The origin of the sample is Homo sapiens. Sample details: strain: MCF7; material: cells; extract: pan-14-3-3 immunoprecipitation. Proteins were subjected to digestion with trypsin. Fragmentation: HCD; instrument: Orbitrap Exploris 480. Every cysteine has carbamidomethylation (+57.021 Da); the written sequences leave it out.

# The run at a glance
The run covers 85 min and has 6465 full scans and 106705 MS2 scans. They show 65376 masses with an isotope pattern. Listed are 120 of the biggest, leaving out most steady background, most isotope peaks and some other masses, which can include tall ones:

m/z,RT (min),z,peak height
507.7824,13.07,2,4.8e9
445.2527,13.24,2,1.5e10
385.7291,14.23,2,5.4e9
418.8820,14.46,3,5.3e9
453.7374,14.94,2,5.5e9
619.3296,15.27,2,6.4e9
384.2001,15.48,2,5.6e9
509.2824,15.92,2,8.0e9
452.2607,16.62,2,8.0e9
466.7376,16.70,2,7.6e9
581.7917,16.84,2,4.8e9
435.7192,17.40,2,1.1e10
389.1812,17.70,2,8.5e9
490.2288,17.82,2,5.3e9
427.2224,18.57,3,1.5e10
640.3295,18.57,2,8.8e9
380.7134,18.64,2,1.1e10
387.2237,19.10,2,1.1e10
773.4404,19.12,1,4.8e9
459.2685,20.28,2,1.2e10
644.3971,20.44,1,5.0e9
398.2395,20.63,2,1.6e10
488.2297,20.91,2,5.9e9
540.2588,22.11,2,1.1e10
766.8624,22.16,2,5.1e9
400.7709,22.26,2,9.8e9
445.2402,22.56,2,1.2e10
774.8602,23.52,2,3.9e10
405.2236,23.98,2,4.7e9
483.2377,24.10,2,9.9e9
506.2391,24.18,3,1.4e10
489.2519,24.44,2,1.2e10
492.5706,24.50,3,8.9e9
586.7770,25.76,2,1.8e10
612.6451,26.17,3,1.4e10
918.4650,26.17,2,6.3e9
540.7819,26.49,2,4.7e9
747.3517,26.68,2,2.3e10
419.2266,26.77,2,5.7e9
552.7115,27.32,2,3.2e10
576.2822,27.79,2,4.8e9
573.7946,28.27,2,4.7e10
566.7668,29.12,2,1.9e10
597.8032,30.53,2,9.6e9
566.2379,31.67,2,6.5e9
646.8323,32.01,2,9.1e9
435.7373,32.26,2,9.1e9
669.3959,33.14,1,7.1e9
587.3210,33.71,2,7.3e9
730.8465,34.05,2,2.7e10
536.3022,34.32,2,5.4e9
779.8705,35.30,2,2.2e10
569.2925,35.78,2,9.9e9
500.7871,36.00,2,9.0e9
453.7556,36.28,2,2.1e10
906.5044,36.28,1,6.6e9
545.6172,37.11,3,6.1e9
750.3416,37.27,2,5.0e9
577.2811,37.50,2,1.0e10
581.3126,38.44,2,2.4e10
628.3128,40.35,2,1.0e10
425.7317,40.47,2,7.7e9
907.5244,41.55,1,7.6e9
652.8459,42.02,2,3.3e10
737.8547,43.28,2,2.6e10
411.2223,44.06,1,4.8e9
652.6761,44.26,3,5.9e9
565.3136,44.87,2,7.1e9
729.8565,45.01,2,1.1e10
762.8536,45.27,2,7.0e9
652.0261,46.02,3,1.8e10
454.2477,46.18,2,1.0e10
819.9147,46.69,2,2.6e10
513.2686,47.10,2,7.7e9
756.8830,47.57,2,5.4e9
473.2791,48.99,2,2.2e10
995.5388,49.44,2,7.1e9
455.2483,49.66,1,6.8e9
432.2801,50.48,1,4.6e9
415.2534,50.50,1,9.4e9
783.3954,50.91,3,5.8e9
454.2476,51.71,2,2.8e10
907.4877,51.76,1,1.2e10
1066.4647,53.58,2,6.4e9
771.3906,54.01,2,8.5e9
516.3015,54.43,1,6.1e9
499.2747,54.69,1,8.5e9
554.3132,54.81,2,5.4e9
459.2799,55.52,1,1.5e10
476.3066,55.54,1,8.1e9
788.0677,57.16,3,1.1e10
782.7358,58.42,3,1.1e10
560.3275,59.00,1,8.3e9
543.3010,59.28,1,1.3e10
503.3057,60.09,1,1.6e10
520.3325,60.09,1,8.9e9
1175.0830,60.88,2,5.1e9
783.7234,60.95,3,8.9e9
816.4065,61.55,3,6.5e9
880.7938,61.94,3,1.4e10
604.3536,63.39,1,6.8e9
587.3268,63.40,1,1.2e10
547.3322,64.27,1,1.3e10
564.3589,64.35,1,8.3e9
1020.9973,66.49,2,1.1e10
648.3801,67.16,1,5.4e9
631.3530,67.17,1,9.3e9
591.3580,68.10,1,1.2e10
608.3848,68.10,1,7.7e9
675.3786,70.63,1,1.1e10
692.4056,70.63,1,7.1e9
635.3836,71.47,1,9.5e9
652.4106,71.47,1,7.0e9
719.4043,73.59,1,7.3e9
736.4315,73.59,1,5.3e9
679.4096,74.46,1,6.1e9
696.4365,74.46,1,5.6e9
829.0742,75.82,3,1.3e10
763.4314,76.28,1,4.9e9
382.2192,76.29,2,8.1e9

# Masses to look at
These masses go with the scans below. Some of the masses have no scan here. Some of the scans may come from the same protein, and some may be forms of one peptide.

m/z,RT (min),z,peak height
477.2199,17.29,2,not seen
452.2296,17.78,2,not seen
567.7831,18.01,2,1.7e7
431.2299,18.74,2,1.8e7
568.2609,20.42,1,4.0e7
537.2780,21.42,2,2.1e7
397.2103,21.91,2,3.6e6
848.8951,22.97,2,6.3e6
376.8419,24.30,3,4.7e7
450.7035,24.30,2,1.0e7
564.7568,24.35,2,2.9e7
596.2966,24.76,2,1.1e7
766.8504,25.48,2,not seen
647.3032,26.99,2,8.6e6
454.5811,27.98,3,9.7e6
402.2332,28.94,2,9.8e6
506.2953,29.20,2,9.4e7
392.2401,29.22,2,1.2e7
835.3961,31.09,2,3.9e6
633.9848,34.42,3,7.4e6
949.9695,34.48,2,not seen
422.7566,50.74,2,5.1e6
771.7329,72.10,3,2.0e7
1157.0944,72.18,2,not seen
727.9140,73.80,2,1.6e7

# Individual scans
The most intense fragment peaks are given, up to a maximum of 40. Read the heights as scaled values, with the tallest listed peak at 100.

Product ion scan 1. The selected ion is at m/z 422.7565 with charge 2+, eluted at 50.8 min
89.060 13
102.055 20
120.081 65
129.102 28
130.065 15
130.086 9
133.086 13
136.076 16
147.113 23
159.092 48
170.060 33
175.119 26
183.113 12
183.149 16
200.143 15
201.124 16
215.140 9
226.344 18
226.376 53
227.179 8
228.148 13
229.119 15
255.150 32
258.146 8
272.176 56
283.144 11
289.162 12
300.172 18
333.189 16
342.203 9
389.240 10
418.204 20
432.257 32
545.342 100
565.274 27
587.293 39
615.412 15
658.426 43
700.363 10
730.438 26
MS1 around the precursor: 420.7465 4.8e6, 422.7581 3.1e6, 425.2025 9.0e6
Proposed sequence: WLLVTGR
Reliability: secure
From: Cleavage and polyadenylation specificity factor subunit 1 (CPSF1, Q10570)
Peak labels:
- 159.09: imm W
- 175.12: y1
- 258.15: VTG internal
- 272.18: a2
- 300.17: b2
- 333.19: y3
- 432.26: y4
- 545.34: y5
- 658.43: y6

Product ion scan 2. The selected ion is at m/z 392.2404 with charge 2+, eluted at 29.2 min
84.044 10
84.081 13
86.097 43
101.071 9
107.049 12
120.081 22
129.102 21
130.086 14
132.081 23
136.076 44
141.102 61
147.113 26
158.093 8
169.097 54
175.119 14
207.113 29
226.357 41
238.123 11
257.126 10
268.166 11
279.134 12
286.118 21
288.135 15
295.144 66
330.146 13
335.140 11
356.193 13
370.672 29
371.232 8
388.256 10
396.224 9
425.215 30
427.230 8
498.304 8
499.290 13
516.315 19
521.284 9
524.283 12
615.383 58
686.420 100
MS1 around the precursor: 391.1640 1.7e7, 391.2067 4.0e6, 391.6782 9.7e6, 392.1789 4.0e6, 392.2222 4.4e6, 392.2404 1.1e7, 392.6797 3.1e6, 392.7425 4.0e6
Proposed sequence: PAVQQLK
Reliability: secure
From: Keratin, type II cytoskeletal 80 (KRT80, Q6KB66) (or a close relative), a common contaminant
Peak labels:
- 84.04: imm Q-NH3
- 84.08: imm K-NH3
- 86.10: imm L/I
- 101.07: imm Q
- 129.10: y1-H2O
- 130.09: y1-NH3
- 141.10: a2
- 147.11: y1
- 169.10: b2
- 257.13: QQ internal
- 268.17: b3
- 356.19: VQQ internal
- 371.23: y3-NH3
- 388.26: y3
- 396.22: b4
- 427.23: AVQQ internal
- 498.30: y4-H2O
- 499.29: y4-NH3
- 516.32: y4
- 524.28: b5
- 615.38: y5
- 686.42: y6

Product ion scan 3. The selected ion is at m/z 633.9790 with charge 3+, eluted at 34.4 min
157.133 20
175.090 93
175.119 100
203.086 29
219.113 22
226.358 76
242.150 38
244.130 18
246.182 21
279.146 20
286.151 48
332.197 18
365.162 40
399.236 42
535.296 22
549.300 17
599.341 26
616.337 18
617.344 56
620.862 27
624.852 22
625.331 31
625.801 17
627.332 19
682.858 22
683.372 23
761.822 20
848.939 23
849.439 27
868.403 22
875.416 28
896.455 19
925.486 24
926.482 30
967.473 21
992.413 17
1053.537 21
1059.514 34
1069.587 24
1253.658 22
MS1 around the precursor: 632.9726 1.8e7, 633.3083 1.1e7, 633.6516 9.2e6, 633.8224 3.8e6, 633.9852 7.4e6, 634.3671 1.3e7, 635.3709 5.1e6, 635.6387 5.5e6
Proposed sequence: AMSDLQ(+0.98)SLQNQHTNALK
Reliability: uncertain
Next best: AMSDLQSLQNQHTNALK at M+1 - outside chance
Either deamidation, or the instrument picked a heavier isotope.
From: Disks large homolog 5 (DLG5, Q8TDM6), if the peptide is right
Peak labels (top candidate):
- 175.09: a2
- 203.09: b2
- 627.33: y11^2
- 682.86: y12-H2O^2
- 683.37: y6
- 849.44: y15^2
- 868.40: b16-H2O^2
- 925.49: y8
- 1053.54: y9
- 1253.66: y11

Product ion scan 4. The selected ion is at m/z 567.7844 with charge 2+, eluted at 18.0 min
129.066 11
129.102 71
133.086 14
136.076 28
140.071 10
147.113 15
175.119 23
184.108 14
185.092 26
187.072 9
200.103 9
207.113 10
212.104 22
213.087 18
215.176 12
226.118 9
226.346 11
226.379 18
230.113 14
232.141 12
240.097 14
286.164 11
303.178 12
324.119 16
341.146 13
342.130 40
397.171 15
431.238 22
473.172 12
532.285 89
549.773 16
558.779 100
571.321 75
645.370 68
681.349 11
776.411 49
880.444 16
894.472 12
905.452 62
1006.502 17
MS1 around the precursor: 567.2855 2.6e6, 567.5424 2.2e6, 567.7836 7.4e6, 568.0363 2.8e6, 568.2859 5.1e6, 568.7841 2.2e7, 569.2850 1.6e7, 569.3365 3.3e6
Proposed sequence: QTEMLTQQR
Reliability: secure
From: Disks large homolog 5 (DLG5, Q8TDM6)
Peak labels:
- 175.12: y1
- 212.10: b2-H2O
- 213.09: b2-NH3
- 230.11: b2
- 303.18: y2
- 341.15: b3-H2O
- 342.13: b3-NH3
- 431.24: y3
- 473.17: b4-NH3
- 532.29: y4
- 558.78: precursor-H2O^2
- 645.37: y5
- 776.41: y6
- 905.45: y7
- 1006.50: y8

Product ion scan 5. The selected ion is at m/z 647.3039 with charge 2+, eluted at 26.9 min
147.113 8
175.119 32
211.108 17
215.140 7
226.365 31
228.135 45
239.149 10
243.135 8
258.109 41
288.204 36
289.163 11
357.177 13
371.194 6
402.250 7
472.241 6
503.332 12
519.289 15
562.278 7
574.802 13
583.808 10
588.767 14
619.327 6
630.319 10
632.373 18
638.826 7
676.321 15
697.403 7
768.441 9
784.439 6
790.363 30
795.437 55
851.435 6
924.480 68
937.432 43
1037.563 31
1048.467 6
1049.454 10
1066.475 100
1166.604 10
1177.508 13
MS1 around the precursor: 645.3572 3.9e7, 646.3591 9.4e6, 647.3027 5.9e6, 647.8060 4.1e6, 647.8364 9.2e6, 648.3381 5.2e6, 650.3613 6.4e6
Proposed sequence: VQEFNNCLNR
Reliability: secure
From: Inactive tyrosine-protein kinase PEAK1 (PEAK1, Q9H792)
Peak labels:
- 175.12: y1
- 211.11: b2-NH3
- 228.14: b2
- 289.16: y2
- 357.18: b3
- 402.25: y3
- 562.28: y4
- 588.77: y9-H2O^2
- 676.32: y5
- 790.36: y6
- 937.43: y7
- 1048.47: y8-H2O
- 1049.45: y8-NH3
- 1066.48: y8
- 1177.51: y9-NH3
Further peaks fit a co-eluting peptide: GAELEYESLKR, charge 2, m/z 647.84; its peaks: b3 258.11, b4 371.19, y4 503.33, y5 632.37, y6 795.44, y7 924.48, y8 1037.56, y9 1166.60

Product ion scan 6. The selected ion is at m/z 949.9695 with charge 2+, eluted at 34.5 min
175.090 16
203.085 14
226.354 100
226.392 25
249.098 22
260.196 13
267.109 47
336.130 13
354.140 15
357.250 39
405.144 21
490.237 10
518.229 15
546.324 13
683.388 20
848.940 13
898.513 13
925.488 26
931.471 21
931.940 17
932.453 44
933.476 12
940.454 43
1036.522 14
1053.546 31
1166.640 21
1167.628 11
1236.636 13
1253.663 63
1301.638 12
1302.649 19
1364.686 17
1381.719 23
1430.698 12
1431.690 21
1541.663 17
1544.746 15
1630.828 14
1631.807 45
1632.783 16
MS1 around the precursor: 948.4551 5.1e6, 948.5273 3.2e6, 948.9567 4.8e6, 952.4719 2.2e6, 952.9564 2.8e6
Proposed sequence: AMSDLQSLQNQHTNALK
Reliability: secure
From: Disks large homolog 5 (DLG5, Q8TDM6)
Peak labels:
- 175.09: a2
- 203.09: b2
- 260.20: y2
- 405.14: b4
- 490.24: a5
- 518.23: b5
- 546.32: y5
- 683.39: y6
- 848.94: y15^2
- 925.49: y8
- 1036.52: y9-NH3
- 1053.55: y9
- 1166.64: y10
- 1236.64: y11-NH3
- 1253.66: y11
- 1364.69: y12-NH3
- 1381.72: y12

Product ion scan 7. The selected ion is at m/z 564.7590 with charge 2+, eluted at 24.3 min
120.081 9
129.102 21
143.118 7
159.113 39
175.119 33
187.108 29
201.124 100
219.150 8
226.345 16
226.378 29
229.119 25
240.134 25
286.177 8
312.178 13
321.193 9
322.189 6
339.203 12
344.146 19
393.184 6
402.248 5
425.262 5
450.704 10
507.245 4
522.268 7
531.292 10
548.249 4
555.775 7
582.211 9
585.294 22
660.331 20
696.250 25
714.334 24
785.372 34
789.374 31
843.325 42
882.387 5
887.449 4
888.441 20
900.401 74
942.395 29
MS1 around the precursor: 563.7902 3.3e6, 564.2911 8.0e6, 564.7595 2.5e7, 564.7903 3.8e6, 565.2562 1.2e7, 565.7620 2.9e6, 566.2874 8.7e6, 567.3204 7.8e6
Proposed sequence: DLDAECLHR
Reliability: secure
From: Keratin, type II cytoskeletal 80 (KRT80, Q6KB66) (or a close relative), a common contaminant
Peak labels:
- 175.12: y1
- 201.12: a2
- 229.12: b2
- 312.18: y2
- 344.15: b3
- 425.26: y3
- 450.70: y7^2
- 507.25: y8^2
- 585.29: y4
- 714.33: y5
- 785.37: y6
- 882.39: y7-H2O
- 900.40: y7

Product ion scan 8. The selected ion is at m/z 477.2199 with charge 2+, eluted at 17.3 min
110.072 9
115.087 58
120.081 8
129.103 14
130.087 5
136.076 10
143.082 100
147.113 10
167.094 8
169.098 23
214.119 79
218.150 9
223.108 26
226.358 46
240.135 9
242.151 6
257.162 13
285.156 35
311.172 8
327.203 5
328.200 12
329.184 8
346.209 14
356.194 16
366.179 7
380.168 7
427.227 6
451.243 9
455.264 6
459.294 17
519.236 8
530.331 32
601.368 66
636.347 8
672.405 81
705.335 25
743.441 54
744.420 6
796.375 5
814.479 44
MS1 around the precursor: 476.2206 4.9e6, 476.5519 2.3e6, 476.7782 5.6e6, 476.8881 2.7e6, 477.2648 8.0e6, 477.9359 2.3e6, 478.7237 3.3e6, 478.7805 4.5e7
Proposed sequence: unknown

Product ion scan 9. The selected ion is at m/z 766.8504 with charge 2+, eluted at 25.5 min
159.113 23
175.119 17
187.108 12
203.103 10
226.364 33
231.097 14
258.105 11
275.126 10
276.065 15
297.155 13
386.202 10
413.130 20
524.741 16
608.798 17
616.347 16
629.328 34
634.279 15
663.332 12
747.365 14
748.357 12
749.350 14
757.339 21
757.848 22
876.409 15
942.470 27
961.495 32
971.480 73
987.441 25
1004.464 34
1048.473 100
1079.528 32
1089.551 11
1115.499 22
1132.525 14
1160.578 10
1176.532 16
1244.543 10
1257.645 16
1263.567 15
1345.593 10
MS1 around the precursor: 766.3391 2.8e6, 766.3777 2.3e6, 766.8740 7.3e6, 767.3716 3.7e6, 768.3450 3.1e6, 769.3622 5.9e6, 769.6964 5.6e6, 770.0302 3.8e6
Proposed sequence: CDPAQGQLSVDQSK
Reliability: probable
From: Inactive tyrosine-protein kinase PEAK1 (PEAK1, Q9H792)
Peak labels:
- 276.07: b2
- 629.33: y12^2
- 663.33: y6
- 757.85: precursor-H2O^2
- 961.50: y9
- 1089.55: y10
- 1257.65: y12

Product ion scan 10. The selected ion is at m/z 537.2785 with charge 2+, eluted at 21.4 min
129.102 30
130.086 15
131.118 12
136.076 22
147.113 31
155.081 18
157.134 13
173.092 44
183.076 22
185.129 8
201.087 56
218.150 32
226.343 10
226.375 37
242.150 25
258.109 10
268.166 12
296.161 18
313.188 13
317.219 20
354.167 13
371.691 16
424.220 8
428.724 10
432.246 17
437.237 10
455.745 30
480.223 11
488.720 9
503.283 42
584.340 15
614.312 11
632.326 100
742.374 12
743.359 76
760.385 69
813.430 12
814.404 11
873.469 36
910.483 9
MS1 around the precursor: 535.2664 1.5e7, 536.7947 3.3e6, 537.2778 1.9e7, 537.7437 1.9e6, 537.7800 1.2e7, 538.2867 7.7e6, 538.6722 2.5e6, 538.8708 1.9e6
Proposed sequence: EALQEADVAK
Reliability: secure
From: Disks large homolog 5 (DLG5, Q8TDM6)
Peak labels:
- 129.10: y1-H2O
- 130.09: y1-NH3
- 147.11: y1
- 157.13: AL-CO internal
- 173.09: a2
- 183.08: b2-H2O
- 185.13: AL internal
- 201.09: b2
- 218.15: y2
- 242.15: LQ internal
- 258.11: QE internal
- 296.16: b3-H2O
- 313.19: ALQ internal
- 317.22: y3
- 371.69: y7-H2O^2
- 424.22: b4-H2O
- 428.72: y8-NH3^2
- 432.25: y4
- 437.24: y8^2
- 503.28: y5
- 614.31: y6-H2O
- 632.33: y6
- 742.37: y7-H2O
- 743.36: y7-NH3
- 760.39: y7
- 873.47: y8

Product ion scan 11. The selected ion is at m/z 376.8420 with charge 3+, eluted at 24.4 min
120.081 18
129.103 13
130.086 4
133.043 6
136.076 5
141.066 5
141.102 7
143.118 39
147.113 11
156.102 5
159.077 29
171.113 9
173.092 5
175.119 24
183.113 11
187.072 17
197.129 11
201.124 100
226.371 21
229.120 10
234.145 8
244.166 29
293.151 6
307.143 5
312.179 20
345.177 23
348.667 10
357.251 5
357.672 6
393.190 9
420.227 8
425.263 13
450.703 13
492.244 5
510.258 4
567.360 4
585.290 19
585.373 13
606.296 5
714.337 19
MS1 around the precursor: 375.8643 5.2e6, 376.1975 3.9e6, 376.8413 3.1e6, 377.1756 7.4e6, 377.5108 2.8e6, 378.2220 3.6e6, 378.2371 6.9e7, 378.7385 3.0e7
The same neutral mass as scan 7, in a different charge state and at about the same time. Shared peaks include scan 7's b2, y1, y2, y3, y4, y5 and y7^2.
Proposed sequence: DLDAECLHR
Reliability: secure
From: Keratin, type II cytoskeletal 80 (KRT80, Q6KB66) (or a close relative), a common contaminant
Peak labels:
- 133.04: imm C(cam)
- 159.08: DA-CO internal
- 175.12: y1
- 187.07: DA internal
- 201.12: a2
- 229.12: b2
- 293.15: y4^2
- 312.18: y2
- 348.67: y5-H2O^2
- 357.67: y5^2
- 393.19: y6^2
- 425.26: y3
- 450.70: y7^2
- 585.29: y4
- 714.34: y5

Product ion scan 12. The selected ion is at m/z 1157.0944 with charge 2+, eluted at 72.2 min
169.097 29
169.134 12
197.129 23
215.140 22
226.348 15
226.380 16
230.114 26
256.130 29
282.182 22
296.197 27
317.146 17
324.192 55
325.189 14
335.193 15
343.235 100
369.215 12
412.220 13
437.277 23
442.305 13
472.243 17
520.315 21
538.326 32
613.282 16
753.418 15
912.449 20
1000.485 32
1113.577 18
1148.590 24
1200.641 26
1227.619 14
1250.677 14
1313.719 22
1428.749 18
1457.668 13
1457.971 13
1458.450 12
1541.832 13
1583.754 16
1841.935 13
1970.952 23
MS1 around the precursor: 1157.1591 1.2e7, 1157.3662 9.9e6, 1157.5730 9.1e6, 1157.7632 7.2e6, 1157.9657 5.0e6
Proposed sequence: DKLDGNELDLSLSDLNEVPVK
Reliability: probable
From: Leucine-rich repeat-containing protein 59 (LRRC59, Q96AG4)
Peak labels:
- 296.20: VPV internal
- 343.24: y3
- 442.31: y4
- 472.24: b4
- 1148.59: precursor-NH3^2
- 1200.64: y11
- 1313.72: y12
- 1428.75: y13
- 1541.83: y14
- 1841.94: y17
- 1970.95: b18

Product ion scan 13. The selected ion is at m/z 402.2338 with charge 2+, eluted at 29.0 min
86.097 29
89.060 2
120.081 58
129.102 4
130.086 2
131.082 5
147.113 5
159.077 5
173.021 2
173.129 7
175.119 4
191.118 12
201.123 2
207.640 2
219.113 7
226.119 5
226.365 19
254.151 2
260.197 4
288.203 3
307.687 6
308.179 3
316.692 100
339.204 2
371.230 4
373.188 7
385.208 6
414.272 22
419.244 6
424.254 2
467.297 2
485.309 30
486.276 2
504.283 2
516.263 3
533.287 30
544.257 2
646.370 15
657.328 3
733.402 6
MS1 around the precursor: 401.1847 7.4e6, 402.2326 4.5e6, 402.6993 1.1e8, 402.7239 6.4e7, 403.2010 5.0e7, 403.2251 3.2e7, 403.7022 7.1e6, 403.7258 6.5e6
Proposed sequence: KAASGEIK
Reliability: favoured
From: Isopentenyl-diphosphate Delta-isomerase 1 (IDI1, Q13907), if the peptide is right
Peak labels:
- 86.10: imm L/I
- 129.10: y1-H2O
- 130.09: y1-NH3
- 147.11: y1
- 254.15: b3-NH3
- 260.20: y2
- 371.23: y3-H2O
- 516.26: y5-NH3
- 533.29: y5

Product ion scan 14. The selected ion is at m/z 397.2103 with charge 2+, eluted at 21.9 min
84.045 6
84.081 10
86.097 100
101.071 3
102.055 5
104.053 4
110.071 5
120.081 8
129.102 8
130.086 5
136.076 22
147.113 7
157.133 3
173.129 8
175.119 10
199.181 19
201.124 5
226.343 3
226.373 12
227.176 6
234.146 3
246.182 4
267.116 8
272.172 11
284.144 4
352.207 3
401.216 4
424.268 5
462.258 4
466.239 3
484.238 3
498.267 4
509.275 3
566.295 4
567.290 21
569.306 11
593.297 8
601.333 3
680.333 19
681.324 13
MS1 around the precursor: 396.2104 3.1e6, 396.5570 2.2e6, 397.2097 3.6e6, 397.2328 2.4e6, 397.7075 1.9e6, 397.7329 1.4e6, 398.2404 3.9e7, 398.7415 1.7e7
Proposed sequence: LSMSEVK
Reliability: secure
From: Disks large homolog 5 (DLG5, Q8TDM6)
Peak labels:
- 84.05: imm E-H2O
- 84.08: imm K-NH3
- 86.10: imm L/I
- 102.06: imm E
- 104.05: imm M
- 129.10: y1-H2O
- 130.09: y1-NH3
- 147.11: y1
- 173.13: a2
- 201.12: b2
- 246.18: y2
- 462.26: y4
- 593.30: y5
- 680.33: y6

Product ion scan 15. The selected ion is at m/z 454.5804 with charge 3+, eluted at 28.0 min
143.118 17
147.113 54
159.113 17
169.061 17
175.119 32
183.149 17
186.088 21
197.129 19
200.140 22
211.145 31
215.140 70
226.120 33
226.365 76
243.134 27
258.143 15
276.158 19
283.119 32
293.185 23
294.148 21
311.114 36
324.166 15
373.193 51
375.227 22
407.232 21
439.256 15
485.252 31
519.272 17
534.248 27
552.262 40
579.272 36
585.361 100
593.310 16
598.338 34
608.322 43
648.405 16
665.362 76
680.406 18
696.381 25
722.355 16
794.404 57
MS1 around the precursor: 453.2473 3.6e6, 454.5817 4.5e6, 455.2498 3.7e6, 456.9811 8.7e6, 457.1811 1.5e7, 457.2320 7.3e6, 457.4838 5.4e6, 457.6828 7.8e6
Proposed sequence: MPHSVPQPLVEK
Reliability: probable
From: Cordon-bleu protein-like 1 (COBLL1, Q53SF7)
Peak labels:
- 147.11: y1
- 258.14: y2-H2O
- 276.16: y2
- 293.19: y5^2
- 324.17: HSV internal
- 375.23: y3
- 439.26: PLVE internal
- 485.25: b9-H2O^2
- 534.25: b5-H2O
- 552.26: b5
- 585.36: y5
- 608.32: b11^2
- 696.38: y6-NH3

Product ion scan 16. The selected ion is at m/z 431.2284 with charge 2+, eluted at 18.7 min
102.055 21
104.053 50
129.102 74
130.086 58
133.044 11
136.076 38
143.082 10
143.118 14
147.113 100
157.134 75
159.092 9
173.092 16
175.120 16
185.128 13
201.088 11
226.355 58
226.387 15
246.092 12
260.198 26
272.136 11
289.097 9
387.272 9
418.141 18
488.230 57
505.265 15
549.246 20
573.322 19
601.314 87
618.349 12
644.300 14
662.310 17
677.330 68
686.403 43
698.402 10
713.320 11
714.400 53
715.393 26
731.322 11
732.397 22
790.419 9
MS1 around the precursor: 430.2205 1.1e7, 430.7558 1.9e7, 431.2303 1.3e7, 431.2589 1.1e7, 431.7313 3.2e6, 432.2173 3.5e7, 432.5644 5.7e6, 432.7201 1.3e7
Proposed sequence: ALCQELK
Reliability: probable
From: Disks large homolog 5 (DLG5, Q8TDM6)
Peak labels:
- 102.06: imm E
- 129.10: y1-H2O
- 130.09: y1-NH3
- 133.04: imm C(cam)
- 147.11: y1
- 157.13: a2
- 185.13: b2
- 260.20: y2
- 418.14: CQE internal
- 677.33: y5
- 790.42: y6

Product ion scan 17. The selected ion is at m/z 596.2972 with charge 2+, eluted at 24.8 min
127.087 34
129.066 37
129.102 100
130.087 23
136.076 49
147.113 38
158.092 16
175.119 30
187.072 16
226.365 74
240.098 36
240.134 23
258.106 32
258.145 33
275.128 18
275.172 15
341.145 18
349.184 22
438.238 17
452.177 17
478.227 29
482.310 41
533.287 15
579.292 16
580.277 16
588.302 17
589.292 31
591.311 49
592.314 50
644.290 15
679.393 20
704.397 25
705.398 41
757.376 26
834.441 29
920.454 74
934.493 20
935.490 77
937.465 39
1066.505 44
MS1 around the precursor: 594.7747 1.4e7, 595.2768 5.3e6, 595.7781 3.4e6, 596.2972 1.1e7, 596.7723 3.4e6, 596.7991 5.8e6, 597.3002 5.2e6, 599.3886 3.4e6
Proposed sequence: EQTEILESSR
Reliability: secure
From: Zinc finger CCCH domain-containing protein 13 (ZC3H13, Q5T200)
Peak labels:
- 158.09: y1-NH3
- 175.12: y1
- 240.10: b2-H2O
- 258.11: b2
- 341.15: b3-H2O
- 349.18: y3
- 478.23: y4
- 591.31: y5
- 704.40: y6
- 934.49: y8

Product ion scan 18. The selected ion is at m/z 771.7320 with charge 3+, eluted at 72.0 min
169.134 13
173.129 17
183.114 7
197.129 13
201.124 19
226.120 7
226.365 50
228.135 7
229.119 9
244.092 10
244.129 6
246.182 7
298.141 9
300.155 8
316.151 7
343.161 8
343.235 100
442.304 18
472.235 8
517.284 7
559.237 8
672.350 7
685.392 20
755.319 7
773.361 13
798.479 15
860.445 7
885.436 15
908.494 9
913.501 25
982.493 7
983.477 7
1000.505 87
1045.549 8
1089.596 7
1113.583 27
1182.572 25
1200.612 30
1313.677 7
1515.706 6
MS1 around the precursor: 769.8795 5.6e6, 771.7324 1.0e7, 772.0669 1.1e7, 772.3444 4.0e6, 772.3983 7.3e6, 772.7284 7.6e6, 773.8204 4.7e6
Proposed sequence: DKLDGNELDLSLSDLNEVPVK
Reliability: secure
From: Leucine-rich repeat-containing protein 59 (LRRC59, Q96AG4)
Peak labels:
- 169.13: VP-CO internal
- 173.13: LS-CO internal
- 183.11: LS-H2O internal
- 197.13: VP internal
- 201.12: LS internal
- 226.12: b2-H2O
- 228.14: LN internal
- 229.12: LD internal
- 244.09: NE internal
- 244.13: b2
- 246.18: y2
- 298.14: DLS-H2O internal
- 316.15: DLS internal
- 343.16: DLN internal
- 343.24: y3
- 442.30: y4
- 685.39: y6
- 755.32: b7-NH3
- 798.48: y7
- 885.44: b8
- 913.50: y8
- 1182.57: b11-H2O
- 1313.68: b12
- 1515.71: b14

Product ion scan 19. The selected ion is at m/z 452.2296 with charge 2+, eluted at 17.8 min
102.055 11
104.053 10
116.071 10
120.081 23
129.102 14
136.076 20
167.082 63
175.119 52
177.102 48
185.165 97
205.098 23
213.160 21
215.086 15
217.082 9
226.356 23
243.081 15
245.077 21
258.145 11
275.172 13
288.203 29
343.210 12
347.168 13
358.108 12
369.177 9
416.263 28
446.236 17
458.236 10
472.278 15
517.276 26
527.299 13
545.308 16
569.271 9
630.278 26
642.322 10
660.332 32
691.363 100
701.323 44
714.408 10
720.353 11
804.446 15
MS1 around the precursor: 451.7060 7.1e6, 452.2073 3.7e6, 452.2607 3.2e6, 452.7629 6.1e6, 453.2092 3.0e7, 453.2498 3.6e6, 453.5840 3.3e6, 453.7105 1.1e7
Proposed sequence: EGSLAVGDR
Reliability: probable
From: Disks large homolog 5 (DLG5, Q8TDM6)
Peak labels:
- 102.06: a1
- 175.12: y1
- 347.17: y3
- 369.18: b4-H2O
- 446.24: y4
- 517.28: y5

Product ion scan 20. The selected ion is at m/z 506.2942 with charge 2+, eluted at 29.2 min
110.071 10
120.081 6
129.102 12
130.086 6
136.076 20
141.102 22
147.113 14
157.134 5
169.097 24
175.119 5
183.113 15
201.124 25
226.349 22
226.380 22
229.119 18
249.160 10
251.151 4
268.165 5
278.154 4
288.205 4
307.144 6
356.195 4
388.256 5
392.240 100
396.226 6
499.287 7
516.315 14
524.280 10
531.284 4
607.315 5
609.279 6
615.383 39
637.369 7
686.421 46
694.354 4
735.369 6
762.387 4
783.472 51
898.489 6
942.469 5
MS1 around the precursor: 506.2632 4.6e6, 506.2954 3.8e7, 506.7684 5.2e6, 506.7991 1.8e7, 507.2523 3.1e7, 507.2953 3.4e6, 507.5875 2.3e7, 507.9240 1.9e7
Compared with scan 2, this peptide measures about 228.11 Da heavier. The two peak together, so the shorter may have broken off the longer in the ion source. Shared peaks include that scan's y1, y3, y4, y5 and y6.
Proposed sequence: LDPAVQQLK
Reliability: secure
From: Keratin, type II cytoskeletal 80 (KRT80, Q6KB66) (or a close relative), a common contaminant
Peak labels:
- 129.10: y1-H2O
- 130.09: y1-NH3
- 141.10: PA-CO internal
- 147.11: y1
- 169.10: PA internal
- 201.12: a2
- 229.12: b2
- 268.17: PAV internal
- 356.20: VQQ internal
- 388.26: y3
- 392.24: y7^2
- 396.23: PAVQ internal
- 499.29: y4-NH3
- 516.32: y4
- 524.28: PAVQQ internal
- 607.32: b6-NH3
- 615.38: y5
- 637.37: PAVQQL internal
- 686.42: y6
- 735.37: b7-NH3
- 783.47: y7

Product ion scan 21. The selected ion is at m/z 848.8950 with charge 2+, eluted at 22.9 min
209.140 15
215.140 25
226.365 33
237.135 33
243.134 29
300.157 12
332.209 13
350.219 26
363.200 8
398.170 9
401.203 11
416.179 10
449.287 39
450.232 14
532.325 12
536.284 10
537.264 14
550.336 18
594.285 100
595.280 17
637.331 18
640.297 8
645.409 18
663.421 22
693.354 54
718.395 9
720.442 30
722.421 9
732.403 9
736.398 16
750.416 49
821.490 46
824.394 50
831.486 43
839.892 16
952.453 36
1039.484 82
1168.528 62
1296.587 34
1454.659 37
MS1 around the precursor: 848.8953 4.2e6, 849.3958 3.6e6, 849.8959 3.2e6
Proposed sequence: IEGTQESQMVGSSSTR
Reliability: secure
From: Inactive tyrosine-protein kinase PEAK1 (PEAK1, Q9H792)
Peak labels:
- 215.14: a2
- 243.13: b2
- 300.16: b3
- 363.20: y3
- 401.20: b4
- 416.18: EGTQ internal
- 450.23: y4
- 537.26: y5
- 594.29: y6
- 640.30: b6-H2O
- 693.35: y7
- 824.39: y8
- 839.89: precursor-H2O^2
- 952.45: y9
- 1039.48: y10
- 1168.53: y11
- 1296.59: y12
- 1454.66: y14

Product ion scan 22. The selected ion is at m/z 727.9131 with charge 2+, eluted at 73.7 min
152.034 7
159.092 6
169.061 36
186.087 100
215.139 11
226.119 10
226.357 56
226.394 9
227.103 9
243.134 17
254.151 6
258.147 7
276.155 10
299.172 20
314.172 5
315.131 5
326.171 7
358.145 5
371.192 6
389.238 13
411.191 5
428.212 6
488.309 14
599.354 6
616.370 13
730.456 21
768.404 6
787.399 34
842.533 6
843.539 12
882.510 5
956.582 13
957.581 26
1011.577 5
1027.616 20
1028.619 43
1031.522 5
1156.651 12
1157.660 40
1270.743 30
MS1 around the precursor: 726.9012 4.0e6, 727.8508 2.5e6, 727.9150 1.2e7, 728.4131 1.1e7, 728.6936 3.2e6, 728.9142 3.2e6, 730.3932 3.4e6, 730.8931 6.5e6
Proposed sequence: GQLEANLLQVLEK
Reliability: secure
From: Keratin, type II cytoskeletal 80 (KRT80, Q6KB66) (or a close relative), a common contaminant
Peak labels:
- 169.06: b2-NH3
- 186.09: b2
- 215.14: LE-CO internal
- 243.13: LE internal
- 258.15: y2-H2O
- 276.16: y2
- 299.17: b3
- 314.17: LEA internal
- 315.13: EAN internal
- 371.19: QLE internal
- 389.24: y3
- 411.19: b4-NH3
- 428.21: b4
- 488.31: y4
- 616.37: y5
- 842.53: y7
- 956.58: y8
- 1027.62: y9
- 1156.65: y10

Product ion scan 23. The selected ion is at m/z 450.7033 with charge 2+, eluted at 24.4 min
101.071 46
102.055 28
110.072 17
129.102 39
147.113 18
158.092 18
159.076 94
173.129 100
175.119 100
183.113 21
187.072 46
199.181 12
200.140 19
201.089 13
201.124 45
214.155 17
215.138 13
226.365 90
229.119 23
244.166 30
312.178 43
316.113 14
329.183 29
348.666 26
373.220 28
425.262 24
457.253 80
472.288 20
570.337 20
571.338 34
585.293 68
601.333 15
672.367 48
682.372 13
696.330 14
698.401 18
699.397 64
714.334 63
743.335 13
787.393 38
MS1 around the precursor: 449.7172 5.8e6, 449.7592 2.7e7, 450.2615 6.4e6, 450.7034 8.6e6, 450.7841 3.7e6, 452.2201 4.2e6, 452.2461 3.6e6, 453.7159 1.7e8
Against scan 7, this peptide measures about 228.11 Da lighter. Shared peaks include that scan's y1, y2, y3, y4 and y5.
Proposed sequence: DAECLHR
Reliability: secure
From: Keratin, type II cytoskeletal 80 (KRT80, Q6KB66) (or a close relative), a common contaminant
Peak labels:
- 102.06: imm E
- 110.07: imm H
- 158.09: y1-NH3
- 159.08: a2
- 175.12: y1
- 187.07: b2
- 312.18: y2
- 316.11: b3
- 348.67: y5-H2O^2
- 425.26: y3
- 585.29: y4
- 696.33: y5-H2O
- 714.33: y5

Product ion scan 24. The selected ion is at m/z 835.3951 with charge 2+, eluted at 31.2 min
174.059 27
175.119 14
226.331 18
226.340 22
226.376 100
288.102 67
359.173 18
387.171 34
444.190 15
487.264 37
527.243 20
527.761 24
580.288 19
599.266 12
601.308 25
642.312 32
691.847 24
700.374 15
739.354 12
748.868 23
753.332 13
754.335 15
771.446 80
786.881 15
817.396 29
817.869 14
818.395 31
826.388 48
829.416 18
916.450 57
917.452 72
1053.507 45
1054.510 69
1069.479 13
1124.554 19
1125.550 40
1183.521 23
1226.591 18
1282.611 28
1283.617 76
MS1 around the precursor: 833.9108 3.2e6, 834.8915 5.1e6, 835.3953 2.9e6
Proposed sequence: (+43.01)-MNVGTAHSEVNPNTR
Reliability: favoured
From: ORM1-like protein 3 (ORMDL3, Q8N138), if the peptide is right
Peak labels:
- 175.12: y1
- 487.26: y4
- 599.27: b6-H2O
- 601.31: y5
- 700.37: y6
- 739.35: y14-H2O^2
- 754.34: b7
- 826.39: precursor-H2O^2
- 829.42: y7
- 916.45: y8
- 1053.51: y9
- 1069.48: b10
- 1124.55: y10
- 1183.52: b11
- 1282.61: y12

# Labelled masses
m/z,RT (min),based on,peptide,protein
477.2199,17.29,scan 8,no label,-
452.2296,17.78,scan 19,EGSLAVGDR,DLG5
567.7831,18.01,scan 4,QTEMLTQQR,DLG5
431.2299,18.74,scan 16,ALCQELK,DLG5
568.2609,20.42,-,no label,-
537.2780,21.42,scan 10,EALQEADVAK,DLG5
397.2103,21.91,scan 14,LSMSEVK,DLG5
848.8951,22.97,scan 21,IEGTQESQMVGSSSTR,PEAK1
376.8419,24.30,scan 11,DLDAECLHR,"KRT80 (or a close relative), a contaminant"
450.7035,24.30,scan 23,DAECLHR,"KRT80 (or a close relative), a contaminant"
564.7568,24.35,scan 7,DLDAECLHR,"KRT80 (or a close relative), a contaminant"
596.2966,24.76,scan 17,EQTEILESSR,ZC3H13
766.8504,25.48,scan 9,CDPAQGQLSVDQSK,PEAK1
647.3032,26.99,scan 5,VQEFNNCLNR,PEAK1
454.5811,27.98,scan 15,MPHSVPQPLVEK,COBLL1
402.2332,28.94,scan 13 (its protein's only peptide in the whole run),KAASGEIK (uncertain),"IDI1, if the peptide is right (rests on one peptide)"
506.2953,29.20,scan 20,LDPAVQQLK,"KRT80 (or a close relative), a contaminant"
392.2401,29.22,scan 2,PAVQQLK,"KRT80 (or a close relative), a contaminant"
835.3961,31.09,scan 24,(+43.01)-MNVGTAHSEVNPNTR (uncertain),"ORMDL3, if the peptide is right"
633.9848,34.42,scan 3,AMSDLQ(+0.98)SLQNQHTNALK (uncertain),"DLG5, if the peptide is right"
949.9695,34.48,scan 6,AMSDLQSLQNQHTNALK,DLG5
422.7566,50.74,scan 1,WLLVTGR,CPSF1
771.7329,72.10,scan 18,DKLDGNELDLSLSDLNEVPVK,LRRC59
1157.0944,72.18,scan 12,DKLDGNELDLSLSDLNEVPVK,LRRC59
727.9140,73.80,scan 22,GQLEANLLQVLEK,"KRT80 (or a close relative), a contaminant"

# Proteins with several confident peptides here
- Scans 2, 7, 11, 20, 22 and 23: 5 peptides of Keratin, type II cytoskeletal 80 (KRT80, Q6KB66), a common contaminant. These scans cover residues 72-80, 151-163 and 191-199 of its 452 residues.
- Scans 4, 6, 10, 14, 16 and 19: 6 peptides of Disks large homolog 5 (DLG5, Q8TDM6). These scans cover residues 198-214, 351-359, 504-520, 752-760 and 1665-1671 of its 1919 residues. Scan 3 may belong here too.
- Scans 5, 9 and 21: 3 peptides of Inactive tyrosine-protein kinase PEAK1 (PEAK1, Q9H792). These scans cover residues 706-715, 745-760 and 993-1006 of its 1746 residues.